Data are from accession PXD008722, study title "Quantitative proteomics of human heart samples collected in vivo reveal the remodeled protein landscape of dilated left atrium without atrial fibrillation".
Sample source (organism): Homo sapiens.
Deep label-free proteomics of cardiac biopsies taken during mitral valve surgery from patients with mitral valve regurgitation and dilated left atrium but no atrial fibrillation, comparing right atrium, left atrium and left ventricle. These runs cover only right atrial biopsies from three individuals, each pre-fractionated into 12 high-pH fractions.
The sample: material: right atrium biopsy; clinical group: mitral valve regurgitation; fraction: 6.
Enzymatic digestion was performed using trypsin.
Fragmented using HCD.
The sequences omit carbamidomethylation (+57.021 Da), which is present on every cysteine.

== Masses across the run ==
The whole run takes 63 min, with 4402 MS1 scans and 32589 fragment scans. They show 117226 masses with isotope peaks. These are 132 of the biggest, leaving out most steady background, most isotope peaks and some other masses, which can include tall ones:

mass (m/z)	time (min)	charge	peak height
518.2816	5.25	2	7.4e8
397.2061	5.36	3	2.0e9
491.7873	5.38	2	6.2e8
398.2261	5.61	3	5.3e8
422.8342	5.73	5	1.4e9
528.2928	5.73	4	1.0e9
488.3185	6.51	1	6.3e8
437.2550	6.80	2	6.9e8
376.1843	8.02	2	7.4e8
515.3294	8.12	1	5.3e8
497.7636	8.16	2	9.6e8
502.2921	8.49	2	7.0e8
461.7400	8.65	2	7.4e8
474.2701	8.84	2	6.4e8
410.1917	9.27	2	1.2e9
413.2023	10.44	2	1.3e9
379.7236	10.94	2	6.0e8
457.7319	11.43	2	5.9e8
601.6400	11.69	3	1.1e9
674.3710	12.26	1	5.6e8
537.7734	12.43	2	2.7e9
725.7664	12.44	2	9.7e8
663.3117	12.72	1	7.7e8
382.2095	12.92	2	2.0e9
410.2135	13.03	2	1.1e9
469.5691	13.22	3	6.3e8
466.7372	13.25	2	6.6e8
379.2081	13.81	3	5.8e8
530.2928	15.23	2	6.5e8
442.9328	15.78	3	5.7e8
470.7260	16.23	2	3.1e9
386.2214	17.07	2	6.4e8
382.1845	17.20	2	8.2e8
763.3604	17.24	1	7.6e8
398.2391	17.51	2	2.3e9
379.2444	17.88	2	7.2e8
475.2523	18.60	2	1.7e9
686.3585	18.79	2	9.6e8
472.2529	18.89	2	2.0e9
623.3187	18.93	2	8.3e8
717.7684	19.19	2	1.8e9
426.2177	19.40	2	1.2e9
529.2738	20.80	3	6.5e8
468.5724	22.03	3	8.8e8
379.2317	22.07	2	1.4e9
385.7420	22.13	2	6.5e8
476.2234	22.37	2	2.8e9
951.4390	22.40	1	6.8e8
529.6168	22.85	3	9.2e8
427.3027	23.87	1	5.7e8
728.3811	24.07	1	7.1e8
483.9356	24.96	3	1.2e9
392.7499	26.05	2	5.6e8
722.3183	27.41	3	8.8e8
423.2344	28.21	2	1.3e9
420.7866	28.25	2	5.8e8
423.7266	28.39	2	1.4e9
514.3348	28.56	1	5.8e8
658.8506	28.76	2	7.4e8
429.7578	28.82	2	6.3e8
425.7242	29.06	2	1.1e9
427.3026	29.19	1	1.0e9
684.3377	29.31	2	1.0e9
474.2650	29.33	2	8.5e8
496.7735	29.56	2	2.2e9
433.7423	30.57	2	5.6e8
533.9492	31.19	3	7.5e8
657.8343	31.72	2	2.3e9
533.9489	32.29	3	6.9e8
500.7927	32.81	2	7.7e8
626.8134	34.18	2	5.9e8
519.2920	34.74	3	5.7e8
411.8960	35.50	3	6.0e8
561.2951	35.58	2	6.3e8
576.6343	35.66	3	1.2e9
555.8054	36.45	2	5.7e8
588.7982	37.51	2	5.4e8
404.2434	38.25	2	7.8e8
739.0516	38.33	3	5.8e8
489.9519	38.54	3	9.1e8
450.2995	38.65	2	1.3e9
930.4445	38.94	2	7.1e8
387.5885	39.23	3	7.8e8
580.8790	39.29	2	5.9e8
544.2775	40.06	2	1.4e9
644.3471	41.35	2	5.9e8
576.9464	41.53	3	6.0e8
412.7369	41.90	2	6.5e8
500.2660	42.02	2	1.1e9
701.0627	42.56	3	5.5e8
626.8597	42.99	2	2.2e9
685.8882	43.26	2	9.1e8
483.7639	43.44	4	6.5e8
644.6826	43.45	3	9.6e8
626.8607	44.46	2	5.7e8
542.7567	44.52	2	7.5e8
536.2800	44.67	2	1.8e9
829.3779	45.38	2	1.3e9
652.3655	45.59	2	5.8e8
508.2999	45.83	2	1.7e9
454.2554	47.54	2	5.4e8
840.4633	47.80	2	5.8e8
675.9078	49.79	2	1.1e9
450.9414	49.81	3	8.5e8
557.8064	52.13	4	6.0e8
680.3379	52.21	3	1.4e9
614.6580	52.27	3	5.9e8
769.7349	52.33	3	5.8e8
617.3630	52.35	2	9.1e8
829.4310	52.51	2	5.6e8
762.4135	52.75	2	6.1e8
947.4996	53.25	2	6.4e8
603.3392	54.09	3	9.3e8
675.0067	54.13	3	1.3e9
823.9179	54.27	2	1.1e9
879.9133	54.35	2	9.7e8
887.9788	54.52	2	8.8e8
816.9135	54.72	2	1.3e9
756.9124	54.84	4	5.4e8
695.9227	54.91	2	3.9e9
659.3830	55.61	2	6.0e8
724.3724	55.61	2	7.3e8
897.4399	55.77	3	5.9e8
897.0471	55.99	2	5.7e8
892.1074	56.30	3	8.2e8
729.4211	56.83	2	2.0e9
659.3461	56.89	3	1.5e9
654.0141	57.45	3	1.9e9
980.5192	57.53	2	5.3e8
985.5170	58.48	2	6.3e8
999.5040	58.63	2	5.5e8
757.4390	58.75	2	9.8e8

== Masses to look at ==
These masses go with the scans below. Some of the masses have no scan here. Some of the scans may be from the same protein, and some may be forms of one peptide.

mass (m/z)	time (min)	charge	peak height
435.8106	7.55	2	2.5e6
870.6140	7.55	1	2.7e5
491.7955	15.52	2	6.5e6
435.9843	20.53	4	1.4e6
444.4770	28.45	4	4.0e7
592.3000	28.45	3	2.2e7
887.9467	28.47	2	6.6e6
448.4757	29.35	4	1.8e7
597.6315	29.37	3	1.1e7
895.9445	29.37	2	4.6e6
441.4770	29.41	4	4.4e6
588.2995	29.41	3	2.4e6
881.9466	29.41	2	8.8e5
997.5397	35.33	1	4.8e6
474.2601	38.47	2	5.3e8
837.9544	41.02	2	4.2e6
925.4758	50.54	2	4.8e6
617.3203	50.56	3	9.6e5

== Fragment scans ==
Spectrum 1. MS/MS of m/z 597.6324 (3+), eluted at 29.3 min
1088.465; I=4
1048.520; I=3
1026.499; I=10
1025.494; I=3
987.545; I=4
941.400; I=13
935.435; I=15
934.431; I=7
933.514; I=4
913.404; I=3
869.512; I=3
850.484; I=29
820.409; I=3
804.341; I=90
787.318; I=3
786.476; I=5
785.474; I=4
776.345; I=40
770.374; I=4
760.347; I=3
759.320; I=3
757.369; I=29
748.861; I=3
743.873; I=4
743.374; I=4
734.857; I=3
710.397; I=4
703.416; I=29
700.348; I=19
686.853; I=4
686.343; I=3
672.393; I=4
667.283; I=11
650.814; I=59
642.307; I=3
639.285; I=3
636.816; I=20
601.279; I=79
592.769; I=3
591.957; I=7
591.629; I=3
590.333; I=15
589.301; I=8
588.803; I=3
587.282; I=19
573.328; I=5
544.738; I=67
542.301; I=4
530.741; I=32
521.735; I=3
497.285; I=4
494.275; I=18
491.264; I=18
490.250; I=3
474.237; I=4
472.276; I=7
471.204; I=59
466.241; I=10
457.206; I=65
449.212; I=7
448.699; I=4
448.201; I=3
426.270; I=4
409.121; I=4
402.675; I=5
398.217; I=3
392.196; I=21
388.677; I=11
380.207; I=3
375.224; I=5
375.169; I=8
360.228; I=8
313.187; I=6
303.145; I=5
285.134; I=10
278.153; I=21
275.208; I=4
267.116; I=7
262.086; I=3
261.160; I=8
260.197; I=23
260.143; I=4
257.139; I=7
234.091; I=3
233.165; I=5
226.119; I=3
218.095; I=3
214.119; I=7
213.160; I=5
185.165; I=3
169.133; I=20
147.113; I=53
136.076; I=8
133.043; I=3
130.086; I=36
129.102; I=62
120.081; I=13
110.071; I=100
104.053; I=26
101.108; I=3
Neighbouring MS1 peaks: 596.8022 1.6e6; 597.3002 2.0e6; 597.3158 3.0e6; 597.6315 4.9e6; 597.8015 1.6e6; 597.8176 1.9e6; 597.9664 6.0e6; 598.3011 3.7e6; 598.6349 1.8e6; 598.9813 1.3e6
Assignment: YREW[Dioxidation]HHFLVVNMK
Confidence: fairly confident
From: Phosphatidylethanolamine-binding protein 1 (PEBP1, P30086)
Assignments: K immonium (101.108), M immonium (104.053), H immonium (110.071), F immonium (120.081), y1-H2O (129.102), y1-NH3 (130.086), Y immonium (136.076), y1 (147.113), internal-LV-CO (185.165), internal-LV (213.160), internal-VN (214.119), internal-FL-CO (233.165), internal-HF-CO (257.139), y2-H2O (260.143), internal-FL (261.160), y2 (278.153), internal-HF (285.134), b2-NH3 (303.145), internal-VVN (313.187), internal-FLV (360.228), y3-NH3 (375.169), y3 (392.196), internal-HFL (398.217), b5++ (402.675), internal-LVVN (426.270), b3 (449.212), b6++ (471.204), y4-NH3 (474.237), y4 (491.264), y8++ (494.275), internal-HFLV (497.285), b7++ (544.738), y5 (590.333), prec-H2O+++ (591.629), prec-NH3+++ (591.957), b8-NH3++ (592.769), b8++ (601.279), a4 (639.285), b9-NH3++ (642.307), b9++ (650.814), b4 (667.283), b10++ (700.348), y6 (703.416), b11-NH3++ (748.861), b11++ (757.369), a5 (776.345), b5-NH3 (787.318), b5 (804.341), y7 (850.484), a6 (913.404), b6 (941.400), y8 (987.545), b7 (1088.465)

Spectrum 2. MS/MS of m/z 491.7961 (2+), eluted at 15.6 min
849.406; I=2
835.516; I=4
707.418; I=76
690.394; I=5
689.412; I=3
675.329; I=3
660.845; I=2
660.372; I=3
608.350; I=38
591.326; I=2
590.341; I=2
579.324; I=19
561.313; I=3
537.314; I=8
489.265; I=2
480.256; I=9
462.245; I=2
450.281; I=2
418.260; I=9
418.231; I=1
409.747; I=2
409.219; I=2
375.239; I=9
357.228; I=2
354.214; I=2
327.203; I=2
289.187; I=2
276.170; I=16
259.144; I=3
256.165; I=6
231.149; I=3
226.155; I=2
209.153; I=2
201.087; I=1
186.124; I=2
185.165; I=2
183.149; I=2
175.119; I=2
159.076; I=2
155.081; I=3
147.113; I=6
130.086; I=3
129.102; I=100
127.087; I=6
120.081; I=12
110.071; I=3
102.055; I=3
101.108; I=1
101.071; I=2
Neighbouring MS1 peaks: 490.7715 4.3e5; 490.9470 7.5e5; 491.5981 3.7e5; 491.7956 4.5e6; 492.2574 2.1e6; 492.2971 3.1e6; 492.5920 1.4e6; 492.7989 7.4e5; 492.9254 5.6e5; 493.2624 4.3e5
Assignment: FKVASFRK
Confidence: confident
From: Phosphatidylethanolamine-binding protein 1 (PEBP1, P30086)
Assignments: K immonium (101.108), F immonium (120.081), y1-H2O (129.102), y1-NH3 (130.086), y1 (147.113), internal-AS (159.076), b2-NH3 (259.144), b2 (276.170), y6++ (354.214), b3-H2O (357.228), b3 (375.239), y7-NH3++ (409.747), y7++ (418.260), y3 (450.281), internal-ASFR (462.245), y4 (537.314), y5-H2O (590.341), y5-NH3 (591.326), y5 (608.350), y6-H2O (689.412), y6-NH3 (690.394), y6 (707.418), y7 (835.516)

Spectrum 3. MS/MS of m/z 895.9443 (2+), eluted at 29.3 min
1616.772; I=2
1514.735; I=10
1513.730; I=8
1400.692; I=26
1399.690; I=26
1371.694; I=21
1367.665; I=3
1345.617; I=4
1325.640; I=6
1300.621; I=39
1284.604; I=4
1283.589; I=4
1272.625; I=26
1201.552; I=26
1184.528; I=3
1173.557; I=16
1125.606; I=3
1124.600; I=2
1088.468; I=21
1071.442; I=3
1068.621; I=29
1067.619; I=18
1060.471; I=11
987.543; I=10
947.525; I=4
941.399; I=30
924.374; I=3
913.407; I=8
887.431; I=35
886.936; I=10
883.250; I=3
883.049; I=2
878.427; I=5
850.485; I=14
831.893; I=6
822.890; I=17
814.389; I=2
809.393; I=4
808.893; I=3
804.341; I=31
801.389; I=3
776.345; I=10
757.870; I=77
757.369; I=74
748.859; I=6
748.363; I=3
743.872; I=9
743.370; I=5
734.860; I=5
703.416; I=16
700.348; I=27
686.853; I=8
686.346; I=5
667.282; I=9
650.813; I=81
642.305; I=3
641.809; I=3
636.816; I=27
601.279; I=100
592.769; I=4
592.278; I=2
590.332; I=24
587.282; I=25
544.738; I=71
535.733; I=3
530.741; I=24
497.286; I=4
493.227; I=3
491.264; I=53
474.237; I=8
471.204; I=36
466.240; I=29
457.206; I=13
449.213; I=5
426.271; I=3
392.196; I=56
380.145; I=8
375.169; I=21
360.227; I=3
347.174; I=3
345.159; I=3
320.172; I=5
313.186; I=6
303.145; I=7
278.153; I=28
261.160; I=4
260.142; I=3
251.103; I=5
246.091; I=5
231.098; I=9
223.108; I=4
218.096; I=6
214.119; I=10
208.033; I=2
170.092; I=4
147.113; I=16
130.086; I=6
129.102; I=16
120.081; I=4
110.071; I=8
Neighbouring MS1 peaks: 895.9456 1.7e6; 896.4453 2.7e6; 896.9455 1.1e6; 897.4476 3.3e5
Same neutral mass as scan 1, at another charge and at about the same time. Recurring here: scan 1's y1, y2, y3, y4, y5, y6, y7 and y8.
Assignment: YREW[Dioxidation]HHFLVVNMK
Confidence: fairly confident
From: Phosphatidylethanolamine-binding protein 1 (PEBP1, P30086)
Assignments: H immonium (110.071), F immonium (120.081), y1-H2O (129.102), y1-NH3 (130.086), y1 (147.113), internal-VN (214.119), internal-NM-CO (218.096), internal-NM (246.091), y2-H2O (260.142), internal-FL (261.160), y2 (278.153), b2-NH3 (303.145), internal-VVN (313.186), b2 (320.172), internal-VNM (345.159), internal-FLV (360.227), y3-NH3 (375.169), y3 (392.196), internal-LVVN (426.271), b3 (449.213), b6++ (471.204), y4-NH3 (474.237), y4 (491.264), internal-HFLV (497.286), b7-H2O++ (535.733), b7++ (544.738), y5 (590.332), b8-H2O++ (592.278), b8-NH3++ (592.769), b8++ (601.279), b9-H2O++ (641.809), b9-NH3++ (642.305), b9++ (650.813), b4 (667.282), b10++ (700.348), y6 (703.416), b11-H2O++ (748.363), b11-NH3++ (748.859), b11++ (757.369), b11++ isotope (757.870), a5 (776.345), b5 (804.341), b12++ (822.890), y7 (850.485), prec-H2O++ (886.936), prec-NH3++ (887.431), a6 (913.407), b6-NH3 (924.374), b6 (941.399), y8 (987.543), a7 (1060.471), b7-NH3 (1071.442), b7 (1088.468), y9 (1124.600), y9 isotope (1125.606), a8 (1173.557), b8-NH3 (1184.528), b8 (1201.552), a9 (1272.625), b9-NH3 (1283.589), b9 (1300.621), y10-NH3 (1325.640), a10 (1371.694), b10 (1399.690), b10 isotope (1400.692), b11 (1513.730), b11 isotope (1514.735)

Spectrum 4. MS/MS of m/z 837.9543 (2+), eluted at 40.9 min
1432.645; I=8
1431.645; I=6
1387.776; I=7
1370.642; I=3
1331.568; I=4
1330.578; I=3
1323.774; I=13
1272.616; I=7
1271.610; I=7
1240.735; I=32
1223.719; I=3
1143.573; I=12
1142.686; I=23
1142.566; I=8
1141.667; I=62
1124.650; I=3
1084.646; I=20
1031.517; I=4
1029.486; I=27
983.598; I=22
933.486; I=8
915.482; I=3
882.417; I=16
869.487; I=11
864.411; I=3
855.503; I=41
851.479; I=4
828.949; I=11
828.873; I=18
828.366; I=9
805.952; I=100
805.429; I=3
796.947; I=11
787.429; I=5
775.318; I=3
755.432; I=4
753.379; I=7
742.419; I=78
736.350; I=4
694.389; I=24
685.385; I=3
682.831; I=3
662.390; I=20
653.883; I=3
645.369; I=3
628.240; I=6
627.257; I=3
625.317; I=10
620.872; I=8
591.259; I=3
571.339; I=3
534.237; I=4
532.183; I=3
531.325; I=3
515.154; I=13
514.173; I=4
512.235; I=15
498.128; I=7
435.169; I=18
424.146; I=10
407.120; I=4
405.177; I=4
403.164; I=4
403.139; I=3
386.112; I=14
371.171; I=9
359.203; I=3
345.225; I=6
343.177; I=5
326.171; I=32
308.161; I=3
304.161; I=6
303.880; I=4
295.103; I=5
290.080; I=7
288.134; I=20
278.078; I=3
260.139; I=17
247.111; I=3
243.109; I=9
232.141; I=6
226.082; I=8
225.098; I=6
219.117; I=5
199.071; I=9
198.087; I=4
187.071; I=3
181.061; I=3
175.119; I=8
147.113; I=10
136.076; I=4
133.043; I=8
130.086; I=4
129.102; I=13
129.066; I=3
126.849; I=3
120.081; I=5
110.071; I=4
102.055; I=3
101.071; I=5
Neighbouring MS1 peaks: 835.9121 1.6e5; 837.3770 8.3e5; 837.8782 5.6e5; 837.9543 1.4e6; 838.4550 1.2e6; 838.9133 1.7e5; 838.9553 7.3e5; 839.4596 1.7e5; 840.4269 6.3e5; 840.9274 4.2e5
Assignment: TWM[Oxidation]VGTKLPNSVLGR
Confidence: confident
From: EH domain-containing protein 2 (EHD2, Q9NZN4)
Assignments: y1 (175.119), y2 (232.141), a2 (260.139), b2 (288.134), y3 (345.225), b3-CH4SO (371.171), internal-M[Oxidation]VGT (405.177), b3 (435.169), y5 (531.325), b4 (534.237), y11++ (571.339), b5 (591.259), y12++ (620.872), y6 (645.369), y13-CH4SO++ (662.390), y13-H2O++ (685.385), y13++ (694.389), y7 (742.419), y14-CH4SO++ (755.432), y14++ (787.429), prec-CH4SO++ (805.952), prec-H2O++ (828.949), y8 (855.503), b8-CH4SO (869.487), b8-H2O (915.482), b8 (933.486), y9 (983.598), y10 (1084.646), y11-NH3 (1124.650), y11 (1141.667), y12-NH3 (1223.719), y12 (1240.735), y13-CH4SO (1323.774), y13 (1387.776)

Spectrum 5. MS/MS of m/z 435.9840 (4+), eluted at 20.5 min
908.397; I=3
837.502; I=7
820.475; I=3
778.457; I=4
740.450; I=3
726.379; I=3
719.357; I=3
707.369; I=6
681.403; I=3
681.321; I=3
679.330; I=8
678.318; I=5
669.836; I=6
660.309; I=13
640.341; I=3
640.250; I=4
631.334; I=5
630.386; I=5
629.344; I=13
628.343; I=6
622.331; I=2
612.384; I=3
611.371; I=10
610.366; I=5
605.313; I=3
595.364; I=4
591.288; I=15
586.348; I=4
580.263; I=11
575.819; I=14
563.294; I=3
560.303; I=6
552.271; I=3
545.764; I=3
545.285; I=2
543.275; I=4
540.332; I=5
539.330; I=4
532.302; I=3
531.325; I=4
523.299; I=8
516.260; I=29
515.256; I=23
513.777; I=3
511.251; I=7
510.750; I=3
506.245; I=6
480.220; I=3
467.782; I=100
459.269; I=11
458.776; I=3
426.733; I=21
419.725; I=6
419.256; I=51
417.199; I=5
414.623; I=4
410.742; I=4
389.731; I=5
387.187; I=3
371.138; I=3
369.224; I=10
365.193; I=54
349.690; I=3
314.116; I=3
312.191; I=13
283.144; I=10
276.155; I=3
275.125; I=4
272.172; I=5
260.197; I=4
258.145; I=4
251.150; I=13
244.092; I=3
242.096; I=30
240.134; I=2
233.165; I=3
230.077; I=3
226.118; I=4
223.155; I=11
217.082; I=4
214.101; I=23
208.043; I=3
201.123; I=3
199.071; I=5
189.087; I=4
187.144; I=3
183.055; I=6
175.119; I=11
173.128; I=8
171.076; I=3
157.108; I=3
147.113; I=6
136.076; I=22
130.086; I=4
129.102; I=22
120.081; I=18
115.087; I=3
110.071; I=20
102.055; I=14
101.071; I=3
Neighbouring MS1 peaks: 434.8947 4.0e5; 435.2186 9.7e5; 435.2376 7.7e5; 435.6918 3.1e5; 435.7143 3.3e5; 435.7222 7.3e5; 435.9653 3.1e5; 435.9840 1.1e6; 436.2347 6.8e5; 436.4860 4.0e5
Assignment: HIGGPESEPPQALRPR
Confidence: confident
From: Chloride channel CLIC-like protein 1 (CLCC1, Q96S66)
Assignments: Q immonium (101.071), E immonium (102.055), H immonium (110.071), y1-H2O (157.108), y1 (175.119), internal-ES-CO (189.087), internal-ES-H2O (199.071), internal-ES (217.082), a2 (223.155), internal-PQ (226.118), b2 (251.150), y2 (272.172), y8+++ (312.191), b4 (365.193), y7-NH3++ (410.742), y7++ (419.256), y8-NH3++ (459.269), y8++ (467.782), y9-H2O++ (523.299), y9++ (532.302), a6 (563.294), y10++ (575.819), b6 (591.288), y5-NH3 (595.364), y11-H2O++ (631.334), y11++ (640.341), b7-H2O (660.309), b7 (678.318), b14-H2O++ (726.379), y6 (740.450), y7-NH3 (820.475), y7 (837.502)

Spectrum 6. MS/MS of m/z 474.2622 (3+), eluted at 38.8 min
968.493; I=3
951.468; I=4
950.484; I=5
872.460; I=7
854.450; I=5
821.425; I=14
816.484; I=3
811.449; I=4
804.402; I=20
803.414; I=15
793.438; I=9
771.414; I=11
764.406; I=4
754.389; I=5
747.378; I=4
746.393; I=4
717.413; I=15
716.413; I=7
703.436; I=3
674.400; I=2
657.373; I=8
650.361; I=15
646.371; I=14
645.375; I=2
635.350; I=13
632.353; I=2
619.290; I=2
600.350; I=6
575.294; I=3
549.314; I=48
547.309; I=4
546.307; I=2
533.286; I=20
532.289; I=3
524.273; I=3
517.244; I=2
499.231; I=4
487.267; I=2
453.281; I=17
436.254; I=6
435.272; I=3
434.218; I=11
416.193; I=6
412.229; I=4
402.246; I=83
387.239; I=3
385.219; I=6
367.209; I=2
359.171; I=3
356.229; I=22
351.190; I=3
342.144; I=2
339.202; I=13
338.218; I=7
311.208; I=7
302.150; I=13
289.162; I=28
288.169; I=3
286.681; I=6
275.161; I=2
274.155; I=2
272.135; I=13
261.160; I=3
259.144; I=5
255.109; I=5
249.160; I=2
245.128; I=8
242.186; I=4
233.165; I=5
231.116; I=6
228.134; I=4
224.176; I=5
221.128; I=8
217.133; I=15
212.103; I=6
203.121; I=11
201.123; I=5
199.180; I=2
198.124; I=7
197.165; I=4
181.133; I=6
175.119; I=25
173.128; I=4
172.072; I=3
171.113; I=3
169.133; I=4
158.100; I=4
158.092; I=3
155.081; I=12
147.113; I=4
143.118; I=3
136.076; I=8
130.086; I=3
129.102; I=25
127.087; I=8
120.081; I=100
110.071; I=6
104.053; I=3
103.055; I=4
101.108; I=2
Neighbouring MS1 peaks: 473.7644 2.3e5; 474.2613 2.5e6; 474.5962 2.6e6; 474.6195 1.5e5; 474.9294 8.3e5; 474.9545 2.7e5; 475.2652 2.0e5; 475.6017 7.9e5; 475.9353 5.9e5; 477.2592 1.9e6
Assignment: KLNPFGNTFLNR
Confidence: confident
From: EH domain-containing protein 2 (EHD2, Q9NZN4)
Assignments: a1 (101.108), F immonium (120.081), y1-NH3 (158.092), internal-GN (172.072), y1 (175.119), internal-NP (212.103), internal-PF-CO (217.133), b2-H2O (224.176), internal-LN (228.134), internal-FL-CO (233.165), b2 (242.186), internal-PF (245.128), internal-FL (261.160), y2-NH3 (272.135), y4++ (275.161), y2 (289.162), b3-H2O (338.218), b3-NH3 (339.202), b3 (356.229), internal-NPF (359.171), y3-NH3 (385.219), y3 (402.246), internal-NPFG (416.193), b4-H2O (435.272), b4-NH3 (436.254), b4 (453.281), internal-PFGNT (517.244), y9-H2O++ (524.273), y4-NH3 (532.289), y4 (549.314), b5 (600.350), y5-H2O (632.353), y5 (650.361), b6 (657.373), y6-H2O (746.393), y6-NH3 (747.378), b7-NH3 (754.389), y6 (764.406), b7 (771.414), y7-H2O (803.414), y7-NH3 (804.402), y7 (821.425), b8-H2O (854.450), b8 (872.460), y8-H2O (950.484), y8-NH3 (951.468), y8 (968.493)
Probably co-isolated: GPFLVAMGR, 2+, precursor 474.26. Ions: b2 (155.081), b3 (302.150), y4 (434.218), y5 (533.286), y6 (646.371), y7 (793.438)

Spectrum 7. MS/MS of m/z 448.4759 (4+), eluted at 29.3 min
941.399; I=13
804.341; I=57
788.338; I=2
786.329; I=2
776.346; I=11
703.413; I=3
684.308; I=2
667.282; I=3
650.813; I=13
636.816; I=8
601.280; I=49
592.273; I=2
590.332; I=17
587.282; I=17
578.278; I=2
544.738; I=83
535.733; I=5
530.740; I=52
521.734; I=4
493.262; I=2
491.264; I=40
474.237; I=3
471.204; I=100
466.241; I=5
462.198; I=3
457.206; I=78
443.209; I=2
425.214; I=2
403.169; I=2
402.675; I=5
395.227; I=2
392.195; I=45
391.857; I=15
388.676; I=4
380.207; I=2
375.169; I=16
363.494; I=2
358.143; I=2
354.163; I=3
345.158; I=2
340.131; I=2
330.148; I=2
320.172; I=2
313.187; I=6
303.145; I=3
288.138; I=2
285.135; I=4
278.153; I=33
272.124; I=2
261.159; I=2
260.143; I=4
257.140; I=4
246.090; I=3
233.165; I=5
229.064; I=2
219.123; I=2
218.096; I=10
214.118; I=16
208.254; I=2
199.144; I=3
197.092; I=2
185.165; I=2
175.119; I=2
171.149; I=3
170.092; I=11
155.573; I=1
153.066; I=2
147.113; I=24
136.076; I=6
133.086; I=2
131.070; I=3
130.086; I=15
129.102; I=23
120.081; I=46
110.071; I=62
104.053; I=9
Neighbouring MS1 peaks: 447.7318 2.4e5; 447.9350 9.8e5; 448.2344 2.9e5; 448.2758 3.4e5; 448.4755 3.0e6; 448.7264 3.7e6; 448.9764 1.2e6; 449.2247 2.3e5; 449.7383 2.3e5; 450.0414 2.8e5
The same neutral mass as scan 3, in a different charge state and at about the same time. Recurring here: that scan's b8++, b9++, y1, y2, y3, y4, y5 and y6.
Assignment: YREW[Dioxidation]HHFLVVNMK
Confidence: fairly confident
From: Phosphatidylethanolamine-binding protein 1 (PEBP1, P30086)
Assignments: M immonium (104.053), H immonium (110.071), F immonium (120.081), y1-H2O (129.102), y1-NH3 (130.086), Y immonium (136.076), y1 (147.113), internal-VV-CO (171.149), internal-VV (199.144), internal-VN (214.118), internal-NM-CO (218.096), internal-FL-CO (233.165), internal-NM (246.090), internal-HF-CO (257.140), y2-H2O (260.143), internal-FL (261.159), y2 (278.153), internal-HF (285.135), b2-NH3 (303.145), internal-VVN (313.187), b2 (320.172), internal-VNM (345.158), b7+++ (363.494), y3-NH3 (375.169), y3 (392.195), b5++ (402.675), b6-H2O++ (462.198), b6++ (471.204), y4-NH3 (474.237), y4 (491.264), b7-H2O++ (535.733), b7++ (544.738), y5 (590.332), b8-H2O++ (592.273), b8++ (601.280), b9++ (650.813), b4 (667.282), y6 (703.413), a5 (776.346), b5-H2O (786.329), b5 (804.341), b6 (941.399)

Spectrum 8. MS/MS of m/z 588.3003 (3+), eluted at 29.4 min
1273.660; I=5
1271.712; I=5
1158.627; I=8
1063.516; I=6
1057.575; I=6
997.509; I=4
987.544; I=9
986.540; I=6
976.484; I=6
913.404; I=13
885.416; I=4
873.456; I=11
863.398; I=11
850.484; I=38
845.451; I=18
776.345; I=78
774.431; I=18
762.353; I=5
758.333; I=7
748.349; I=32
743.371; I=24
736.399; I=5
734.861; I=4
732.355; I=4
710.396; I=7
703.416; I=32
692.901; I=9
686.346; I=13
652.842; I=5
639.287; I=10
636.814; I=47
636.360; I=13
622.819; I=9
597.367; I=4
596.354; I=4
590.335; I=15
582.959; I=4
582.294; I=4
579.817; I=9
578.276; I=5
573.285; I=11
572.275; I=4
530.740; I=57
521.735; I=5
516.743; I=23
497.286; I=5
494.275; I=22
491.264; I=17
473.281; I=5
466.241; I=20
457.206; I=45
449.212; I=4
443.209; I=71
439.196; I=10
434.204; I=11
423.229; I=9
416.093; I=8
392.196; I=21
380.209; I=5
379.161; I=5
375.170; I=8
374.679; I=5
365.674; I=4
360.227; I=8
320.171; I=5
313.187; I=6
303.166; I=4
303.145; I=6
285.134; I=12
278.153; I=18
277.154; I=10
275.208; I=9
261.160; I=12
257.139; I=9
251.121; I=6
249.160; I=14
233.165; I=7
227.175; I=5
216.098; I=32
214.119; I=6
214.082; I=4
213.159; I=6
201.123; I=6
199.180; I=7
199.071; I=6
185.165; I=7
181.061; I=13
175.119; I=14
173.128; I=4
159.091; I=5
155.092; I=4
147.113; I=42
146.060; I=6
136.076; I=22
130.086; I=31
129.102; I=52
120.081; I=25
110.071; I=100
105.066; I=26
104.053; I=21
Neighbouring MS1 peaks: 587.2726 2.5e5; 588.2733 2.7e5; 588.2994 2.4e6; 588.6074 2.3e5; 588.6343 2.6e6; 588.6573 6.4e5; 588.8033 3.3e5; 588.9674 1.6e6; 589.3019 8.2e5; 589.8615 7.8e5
Relative to scan 3, this peptide measures about 27.99 Da lighter. The peaks in common include that scan's y1, y2, y3, y4, y5, y6, y7 and y8. Moved by the same mass, divided by the ion's charge: that scan's b4 to 639.287, b5 to 776.345, b6 to 913.404, b6++ to 457.206, b7++ to 530.740.
Assignment: YREW[Trp->Kynurenin]HHFLVVNMK
Confidence: fairly confident
From: Phosphatidylethanolamine-binding protein 1 (PEBP1, P30086)
Assignments: M immonium (104.053), H immonium (110.071), F immonium (120.081), y1-H2O (129.102), y1-NH3 (130.086), Y immonium (136.076), y1 (147.113), W immonium (159.091), internal-LV-CO (185.165), internal-LV (213.159), internal-VN (214.119), internal-FL-CO (233.165), internal-HF-CO (257.139), internal-FL (261.160), y2 (278.153), internal-HF (285.134), b2-NH3 (303.145), internal-VVN (313.187), b2 (320.171), internal-FLV (360.227), y3-NH3 (375.170), y3 (392.196), b3 (449.212), b6++ (457.206), y4 (491.264), y8++ (494.275), internal-HFLV (497.286), b7-H2O++ (521.735), b7++ (530.740), b8-H2O++ (578.276), prec-H2O+++ (582.294), y5 (590.335), b9++ (636.814), b4 (639.287), b10++ (686.346), y6 (703.416), b11-NH3++ (734.861), b11++ (743.371), a5 (748.349), b5-H2O (758.333), b5 (776.345), y7 (850.484), a6 (885.416), b6 (913.404), y8 (987.544)

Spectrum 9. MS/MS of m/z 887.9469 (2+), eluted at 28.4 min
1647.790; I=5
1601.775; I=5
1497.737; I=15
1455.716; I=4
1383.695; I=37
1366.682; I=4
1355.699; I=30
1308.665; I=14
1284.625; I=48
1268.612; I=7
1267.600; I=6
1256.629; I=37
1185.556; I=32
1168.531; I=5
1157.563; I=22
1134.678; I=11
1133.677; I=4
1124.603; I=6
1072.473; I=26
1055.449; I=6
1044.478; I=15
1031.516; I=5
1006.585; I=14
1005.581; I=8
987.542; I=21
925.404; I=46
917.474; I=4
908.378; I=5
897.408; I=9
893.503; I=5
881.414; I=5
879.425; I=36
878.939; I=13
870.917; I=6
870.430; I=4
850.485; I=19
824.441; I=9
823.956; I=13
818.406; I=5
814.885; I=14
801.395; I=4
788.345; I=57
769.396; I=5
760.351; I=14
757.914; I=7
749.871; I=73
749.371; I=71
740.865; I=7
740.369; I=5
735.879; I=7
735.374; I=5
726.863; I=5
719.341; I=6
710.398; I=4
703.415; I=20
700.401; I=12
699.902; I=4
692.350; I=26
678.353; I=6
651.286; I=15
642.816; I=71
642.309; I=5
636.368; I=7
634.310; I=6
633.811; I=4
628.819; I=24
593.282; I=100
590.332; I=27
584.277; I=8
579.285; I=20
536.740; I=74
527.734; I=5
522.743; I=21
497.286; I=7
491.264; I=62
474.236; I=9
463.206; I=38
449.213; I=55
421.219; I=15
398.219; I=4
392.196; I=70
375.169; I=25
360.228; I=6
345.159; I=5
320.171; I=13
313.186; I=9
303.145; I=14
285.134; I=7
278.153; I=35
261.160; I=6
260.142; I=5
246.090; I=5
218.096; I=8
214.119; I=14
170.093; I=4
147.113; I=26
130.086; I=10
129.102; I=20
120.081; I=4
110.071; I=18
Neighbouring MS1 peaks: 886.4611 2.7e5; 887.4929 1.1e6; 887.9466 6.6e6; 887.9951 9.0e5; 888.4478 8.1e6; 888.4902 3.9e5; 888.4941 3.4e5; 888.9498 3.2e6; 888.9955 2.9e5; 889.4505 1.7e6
Compared with scan 8, this peptide measures about 12.00 Da heavier. The peaks in common include scan 8's y1, y2, y3, y4, y5, y6, y7 and y8. Shifted by that mass, divided by the ion's charge: scan 8's b4 to 651.286, b5 to 788.345, b6 to 925.404, b6++ to 463.206, b7++ to 536.740.
Assignment: YREW[Oxidation]HHFLVVNMK
Confidence: fairly confident
From: Phosphatidylethanolamine-binding protein 1 (PEBP1, P30086)
Assignments: H immonium (110.071), F immonium (120.081), y1-H2O (129.102), y1-NH3 (130.086), y1 (147.113), internal-VN (214.119), internal-NM-CO (218.096), internal-NM (246.090), y2-H2O (260.142), internal-FL (261.160), y2 (278.153), internal-HF (285.134), b2-NH3 (303.145), internal-VVN (313.186), b2 (320.171), internal-VNM (345.159), internal-FLV (360.228), y3-NH3 (375.169), y3 (392.196), internal-HFL (398.219), a3 (421.219), b3 (449.213), b6++ (463.206), y4-NH3 (474.236), y4 (491.264), internal-HFLV (497.286), b7-H2O++ (527.734), b7++ (536.740), b8-H2O++ (584.277), y5 (590.332), b8++ (593.282), b9-H2O++ (633.811), b9-H2O++ isotope (634.310), b9++ (642.816), b4 (651.286), b10++ (692.350), y6 (703.415), b11-H2O++ (740.369), b11-NH3++ (740.865), b11++ (749.371), b11++ isotope (749.871), a5 (760.351), b5 (788.345), b12++ (814.885), y7 (850.485), prec-H2O++ (878.939), prec-NH3++ (879.425), a6 (897.408), b6-NH3 (908.378), b6 (925.404), y8 (987.542), a7 (1044.478), b7-NH3 (1055.449), b7 (1072.473), y9 (1124.603), a8 (1157.563), b8-NH3 (1168.531), b8 (1185.556), a9 (1256.629), b9-NH3 (1267.600), b9-NH3 isotope (1268.612), b9 (1284.625), a10 (1355.699), b10 (1383.695), y11 (1455.716), b11 (1497.737)

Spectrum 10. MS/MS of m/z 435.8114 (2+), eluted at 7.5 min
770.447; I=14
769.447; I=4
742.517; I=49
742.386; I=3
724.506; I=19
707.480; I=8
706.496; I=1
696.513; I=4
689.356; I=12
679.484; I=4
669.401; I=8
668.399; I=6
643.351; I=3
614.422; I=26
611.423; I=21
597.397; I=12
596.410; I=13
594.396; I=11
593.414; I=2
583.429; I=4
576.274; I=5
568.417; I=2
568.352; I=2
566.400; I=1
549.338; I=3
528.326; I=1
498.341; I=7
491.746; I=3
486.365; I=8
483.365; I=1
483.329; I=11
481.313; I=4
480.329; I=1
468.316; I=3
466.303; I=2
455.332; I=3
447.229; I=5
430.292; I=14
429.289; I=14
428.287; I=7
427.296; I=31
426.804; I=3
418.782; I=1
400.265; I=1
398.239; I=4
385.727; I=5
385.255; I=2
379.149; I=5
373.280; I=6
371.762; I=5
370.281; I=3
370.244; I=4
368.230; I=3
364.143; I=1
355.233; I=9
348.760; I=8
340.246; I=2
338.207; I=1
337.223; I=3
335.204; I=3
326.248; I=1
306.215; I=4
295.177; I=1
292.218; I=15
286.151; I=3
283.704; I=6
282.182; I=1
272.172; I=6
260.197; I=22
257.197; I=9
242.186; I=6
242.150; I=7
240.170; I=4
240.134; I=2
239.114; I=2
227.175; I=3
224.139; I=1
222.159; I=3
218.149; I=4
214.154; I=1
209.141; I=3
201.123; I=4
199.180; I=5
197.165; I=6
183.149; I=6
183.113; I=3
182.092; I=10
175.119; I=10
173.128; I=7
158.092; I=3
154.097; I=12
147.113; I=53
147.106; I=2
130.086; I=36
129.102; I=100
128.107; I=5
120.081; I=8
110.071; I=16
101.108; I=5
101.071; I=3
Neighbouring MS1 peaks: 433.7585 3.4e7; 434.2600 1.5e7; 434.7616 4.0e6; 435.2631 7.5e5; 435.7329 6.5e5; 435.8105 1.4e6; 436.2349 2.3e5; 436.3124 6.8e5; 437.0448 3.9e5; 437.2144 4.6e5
Assignment: KKQLILK
Confidence: confident
From: EH domain-containing protein 2 (EHD2, Q9NZN4) (or a close relative)
Assignments: Q immonium (101.071), a1 (101.108), y1-H2O (129.102), y1-NH3 (130.086), y1 (147.113), internal-LI-CO (199.180), internal-QL-CO (214.154), internal-LI (227.175), b2-NH3 (240.170), internal-QL (242.150), y2-H2O (242.186), b2 (257.197), y2 (260.197), b5++ (306.215), internal-QLI (355.233), b3-NH3 (368.230), internal-KQL (370.244), y6++ (371.762), y3 (373.280), b3 (385.255), prec-H2O++ (426.804), prec-NH3++ (427.296), internal-QLIL (468.316), b4-H2O (480.329), b4-NH3 (481.313), internal-KQLI (483.329), y4 (486.365), b4 (498.341), a5 (583.429), b5-H2O (593.414), b5-NH3 (594.396), y5-NH3 (597.397), b5 (611.423), y5 (614.422), a6 (696.513), b6-H2O (706.496), b6-NH3 (707.480), b6 (724.506), y6 (742.517)

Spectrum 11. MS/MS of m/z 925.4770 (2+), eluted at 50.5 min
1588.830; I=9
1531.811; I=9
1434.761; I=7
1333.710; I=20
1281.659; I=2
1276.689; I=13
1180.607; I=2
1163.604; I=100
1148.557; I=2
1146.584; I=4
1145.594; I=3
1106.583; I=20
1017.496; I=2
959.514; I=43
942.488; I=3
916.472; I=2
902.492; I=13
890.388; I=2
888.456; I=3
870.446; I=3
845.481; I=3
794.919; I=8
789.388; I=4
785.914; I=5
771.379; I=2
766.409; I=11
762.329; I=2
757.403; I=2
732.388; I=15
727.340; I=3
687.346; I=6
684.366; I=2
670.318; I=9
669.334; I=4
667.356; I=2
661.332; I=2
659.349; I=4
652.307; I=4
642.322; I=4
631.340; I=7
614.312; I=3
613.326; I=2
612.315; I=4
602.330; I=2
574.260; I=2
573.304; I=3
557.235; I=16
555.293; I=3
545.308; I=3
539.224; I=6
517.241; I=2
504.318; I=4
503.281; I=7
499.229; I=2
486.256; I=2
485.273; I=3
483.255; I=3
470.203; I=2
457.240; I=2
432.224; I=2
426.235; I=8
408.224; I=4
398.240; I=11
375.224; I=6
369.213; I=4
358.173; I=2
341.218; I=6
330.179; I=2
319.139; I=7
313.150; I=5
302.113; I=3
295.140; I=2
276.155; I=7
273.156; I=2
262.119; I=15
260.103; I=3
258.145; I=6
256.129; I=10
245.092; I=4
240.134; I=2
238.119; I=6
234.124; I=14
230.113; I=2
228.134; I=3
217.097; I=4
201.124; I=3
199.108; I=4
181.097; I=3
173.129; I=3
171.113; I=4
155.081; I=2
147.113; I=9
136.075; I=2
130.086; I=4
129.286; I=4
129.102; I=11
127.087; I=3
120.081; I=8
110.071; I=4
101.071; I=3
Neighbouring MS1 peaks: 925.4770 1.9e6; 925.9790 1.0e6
Assignment: NFGPTGIGFGGLTQQVEK
Confidence: confident
From: Cysteine and glycine-rich protein 3 (CSRP3, P50461)
Assignments: Q immonium (101.071), F immonium (120.081), internal-GP-CO (127.087), y1-H2O (129.102), y1-NH3 (130.086), y1 (147.113), internal-GP (155.081), internal-GI (171.113), internal-PT-H2O (181.097), internal-PT (199.108), internal-QV (228.134), internal-TQ (230.113), a2 (234.124), internal-GPT-H2O (238.119), b2-NH3 (245.092), internal-GPT (256.129), y2-H2O (258.145), b2 (262.119), y2 (276.155), b3-NH3 (302.113), internal-GPTG (313.150), b3 (319.139), internal-TQQ (358.173), internal-PTGI (369.213), y3 (375.224), internal-PTGIG (426.235), internal-TQQV (457.240), y4-H2O (485.273), y4-NH3 (486.256), b5-H2O (499.229), y4 (503.281), b5 (517.241), b6-NH3 (557.235), y11-H2O++ (573.304), b6 (574.260), y5-H2O (613.326), y5-NH3 (614.312), y5 (631.340), a7 (659.349), y13++ (667.356), b7-H2O (669.334), b7-NH3 (670.318), b7 (687.346), b8-NH3 (727.340), y6 (732.388), y15-H2O++ (757.403), y15++ (766.409), y16-H2O++ (785.914), y16++ (794.919), y8 (902.492), prec-H2O++ (916.472), y9-NH3 (942.488), y9 (959.514), y10 (1106.583), y11-H2O (1145.594), y11-NH3 (1146.584), y11 (1163.604), y12 (1276.689), y13 (1333.710), y14 (1434.761), y15 (1531.811), y16 (1588.830)

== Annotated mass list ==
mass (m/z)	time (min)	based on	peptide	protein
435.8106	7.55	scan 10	KKQLILK	EHD2 (or a close relative)
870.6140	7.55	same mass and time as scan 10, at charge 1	KKQLILK	EHD2 (or a close relative)
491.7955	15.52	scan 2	FKVASFRK	PEBP1
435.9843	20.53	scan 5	HIGGPESEPPQALRPR	CLCC1
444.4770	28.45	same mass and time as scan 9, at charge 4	YREW[Oxidation]HHFLVVNMK	PEBP1
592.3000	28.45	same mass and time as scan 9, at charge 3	YREW[Oxidation]HHFLVVNMK	PEBP1
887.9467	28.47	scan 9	YREW[Oxidation]HHFLVVNMK	PEBP1
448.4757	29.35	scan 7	YREW[Dioxidation]HHFLVVNMK	PEBP1
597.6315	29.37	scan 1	YREW[Dioxidation]HHFLVVNMK	PEBP1
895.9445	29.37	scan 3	YREW[Dioxidation]HHFLVVNMK	PEBP1
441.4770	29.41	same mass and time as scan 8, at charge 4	YREW[Trp->Kynurenin]HHFLVVNMK	PEBP1
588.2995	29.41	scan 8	YREW[Trp->Kynurenin]HHFLVVNMK	PEBP1
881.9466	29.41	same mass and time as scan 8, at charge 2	YREW[Trp->Kynurenin]HHFLVVNMK	PEBP1
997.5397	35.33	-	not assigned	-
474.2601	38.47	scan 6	KLNPFGNTFLNR	EHD2
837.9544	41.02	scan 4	TWM[Oxidation]VGTKLPNSVLGR	EHD2
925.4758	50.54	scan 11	NFGPTGIGFGGLTQQVEK	CSRP3
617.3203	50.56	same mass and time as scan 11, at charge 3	NFGPTGIGFGGLTQQVEK	CSRP3

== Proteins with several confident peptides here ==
- Scans 1, 2, 3, 7, 8 and 9: 2 peptides of Phosphatidylethanolamine-binding protein 1 (PEBP1, P30086). These scans cover residues 81-93 and 149-156 of its 187 residues.
- Scans 4, 6 and 10: 3 peptides of EH domain-containing protein 2 (EHD2, Q9NZN4). These scans cover residues 124-135, 328-334 and 474-488 of its 543 residues. 1 of the peptides could also come from a close relative.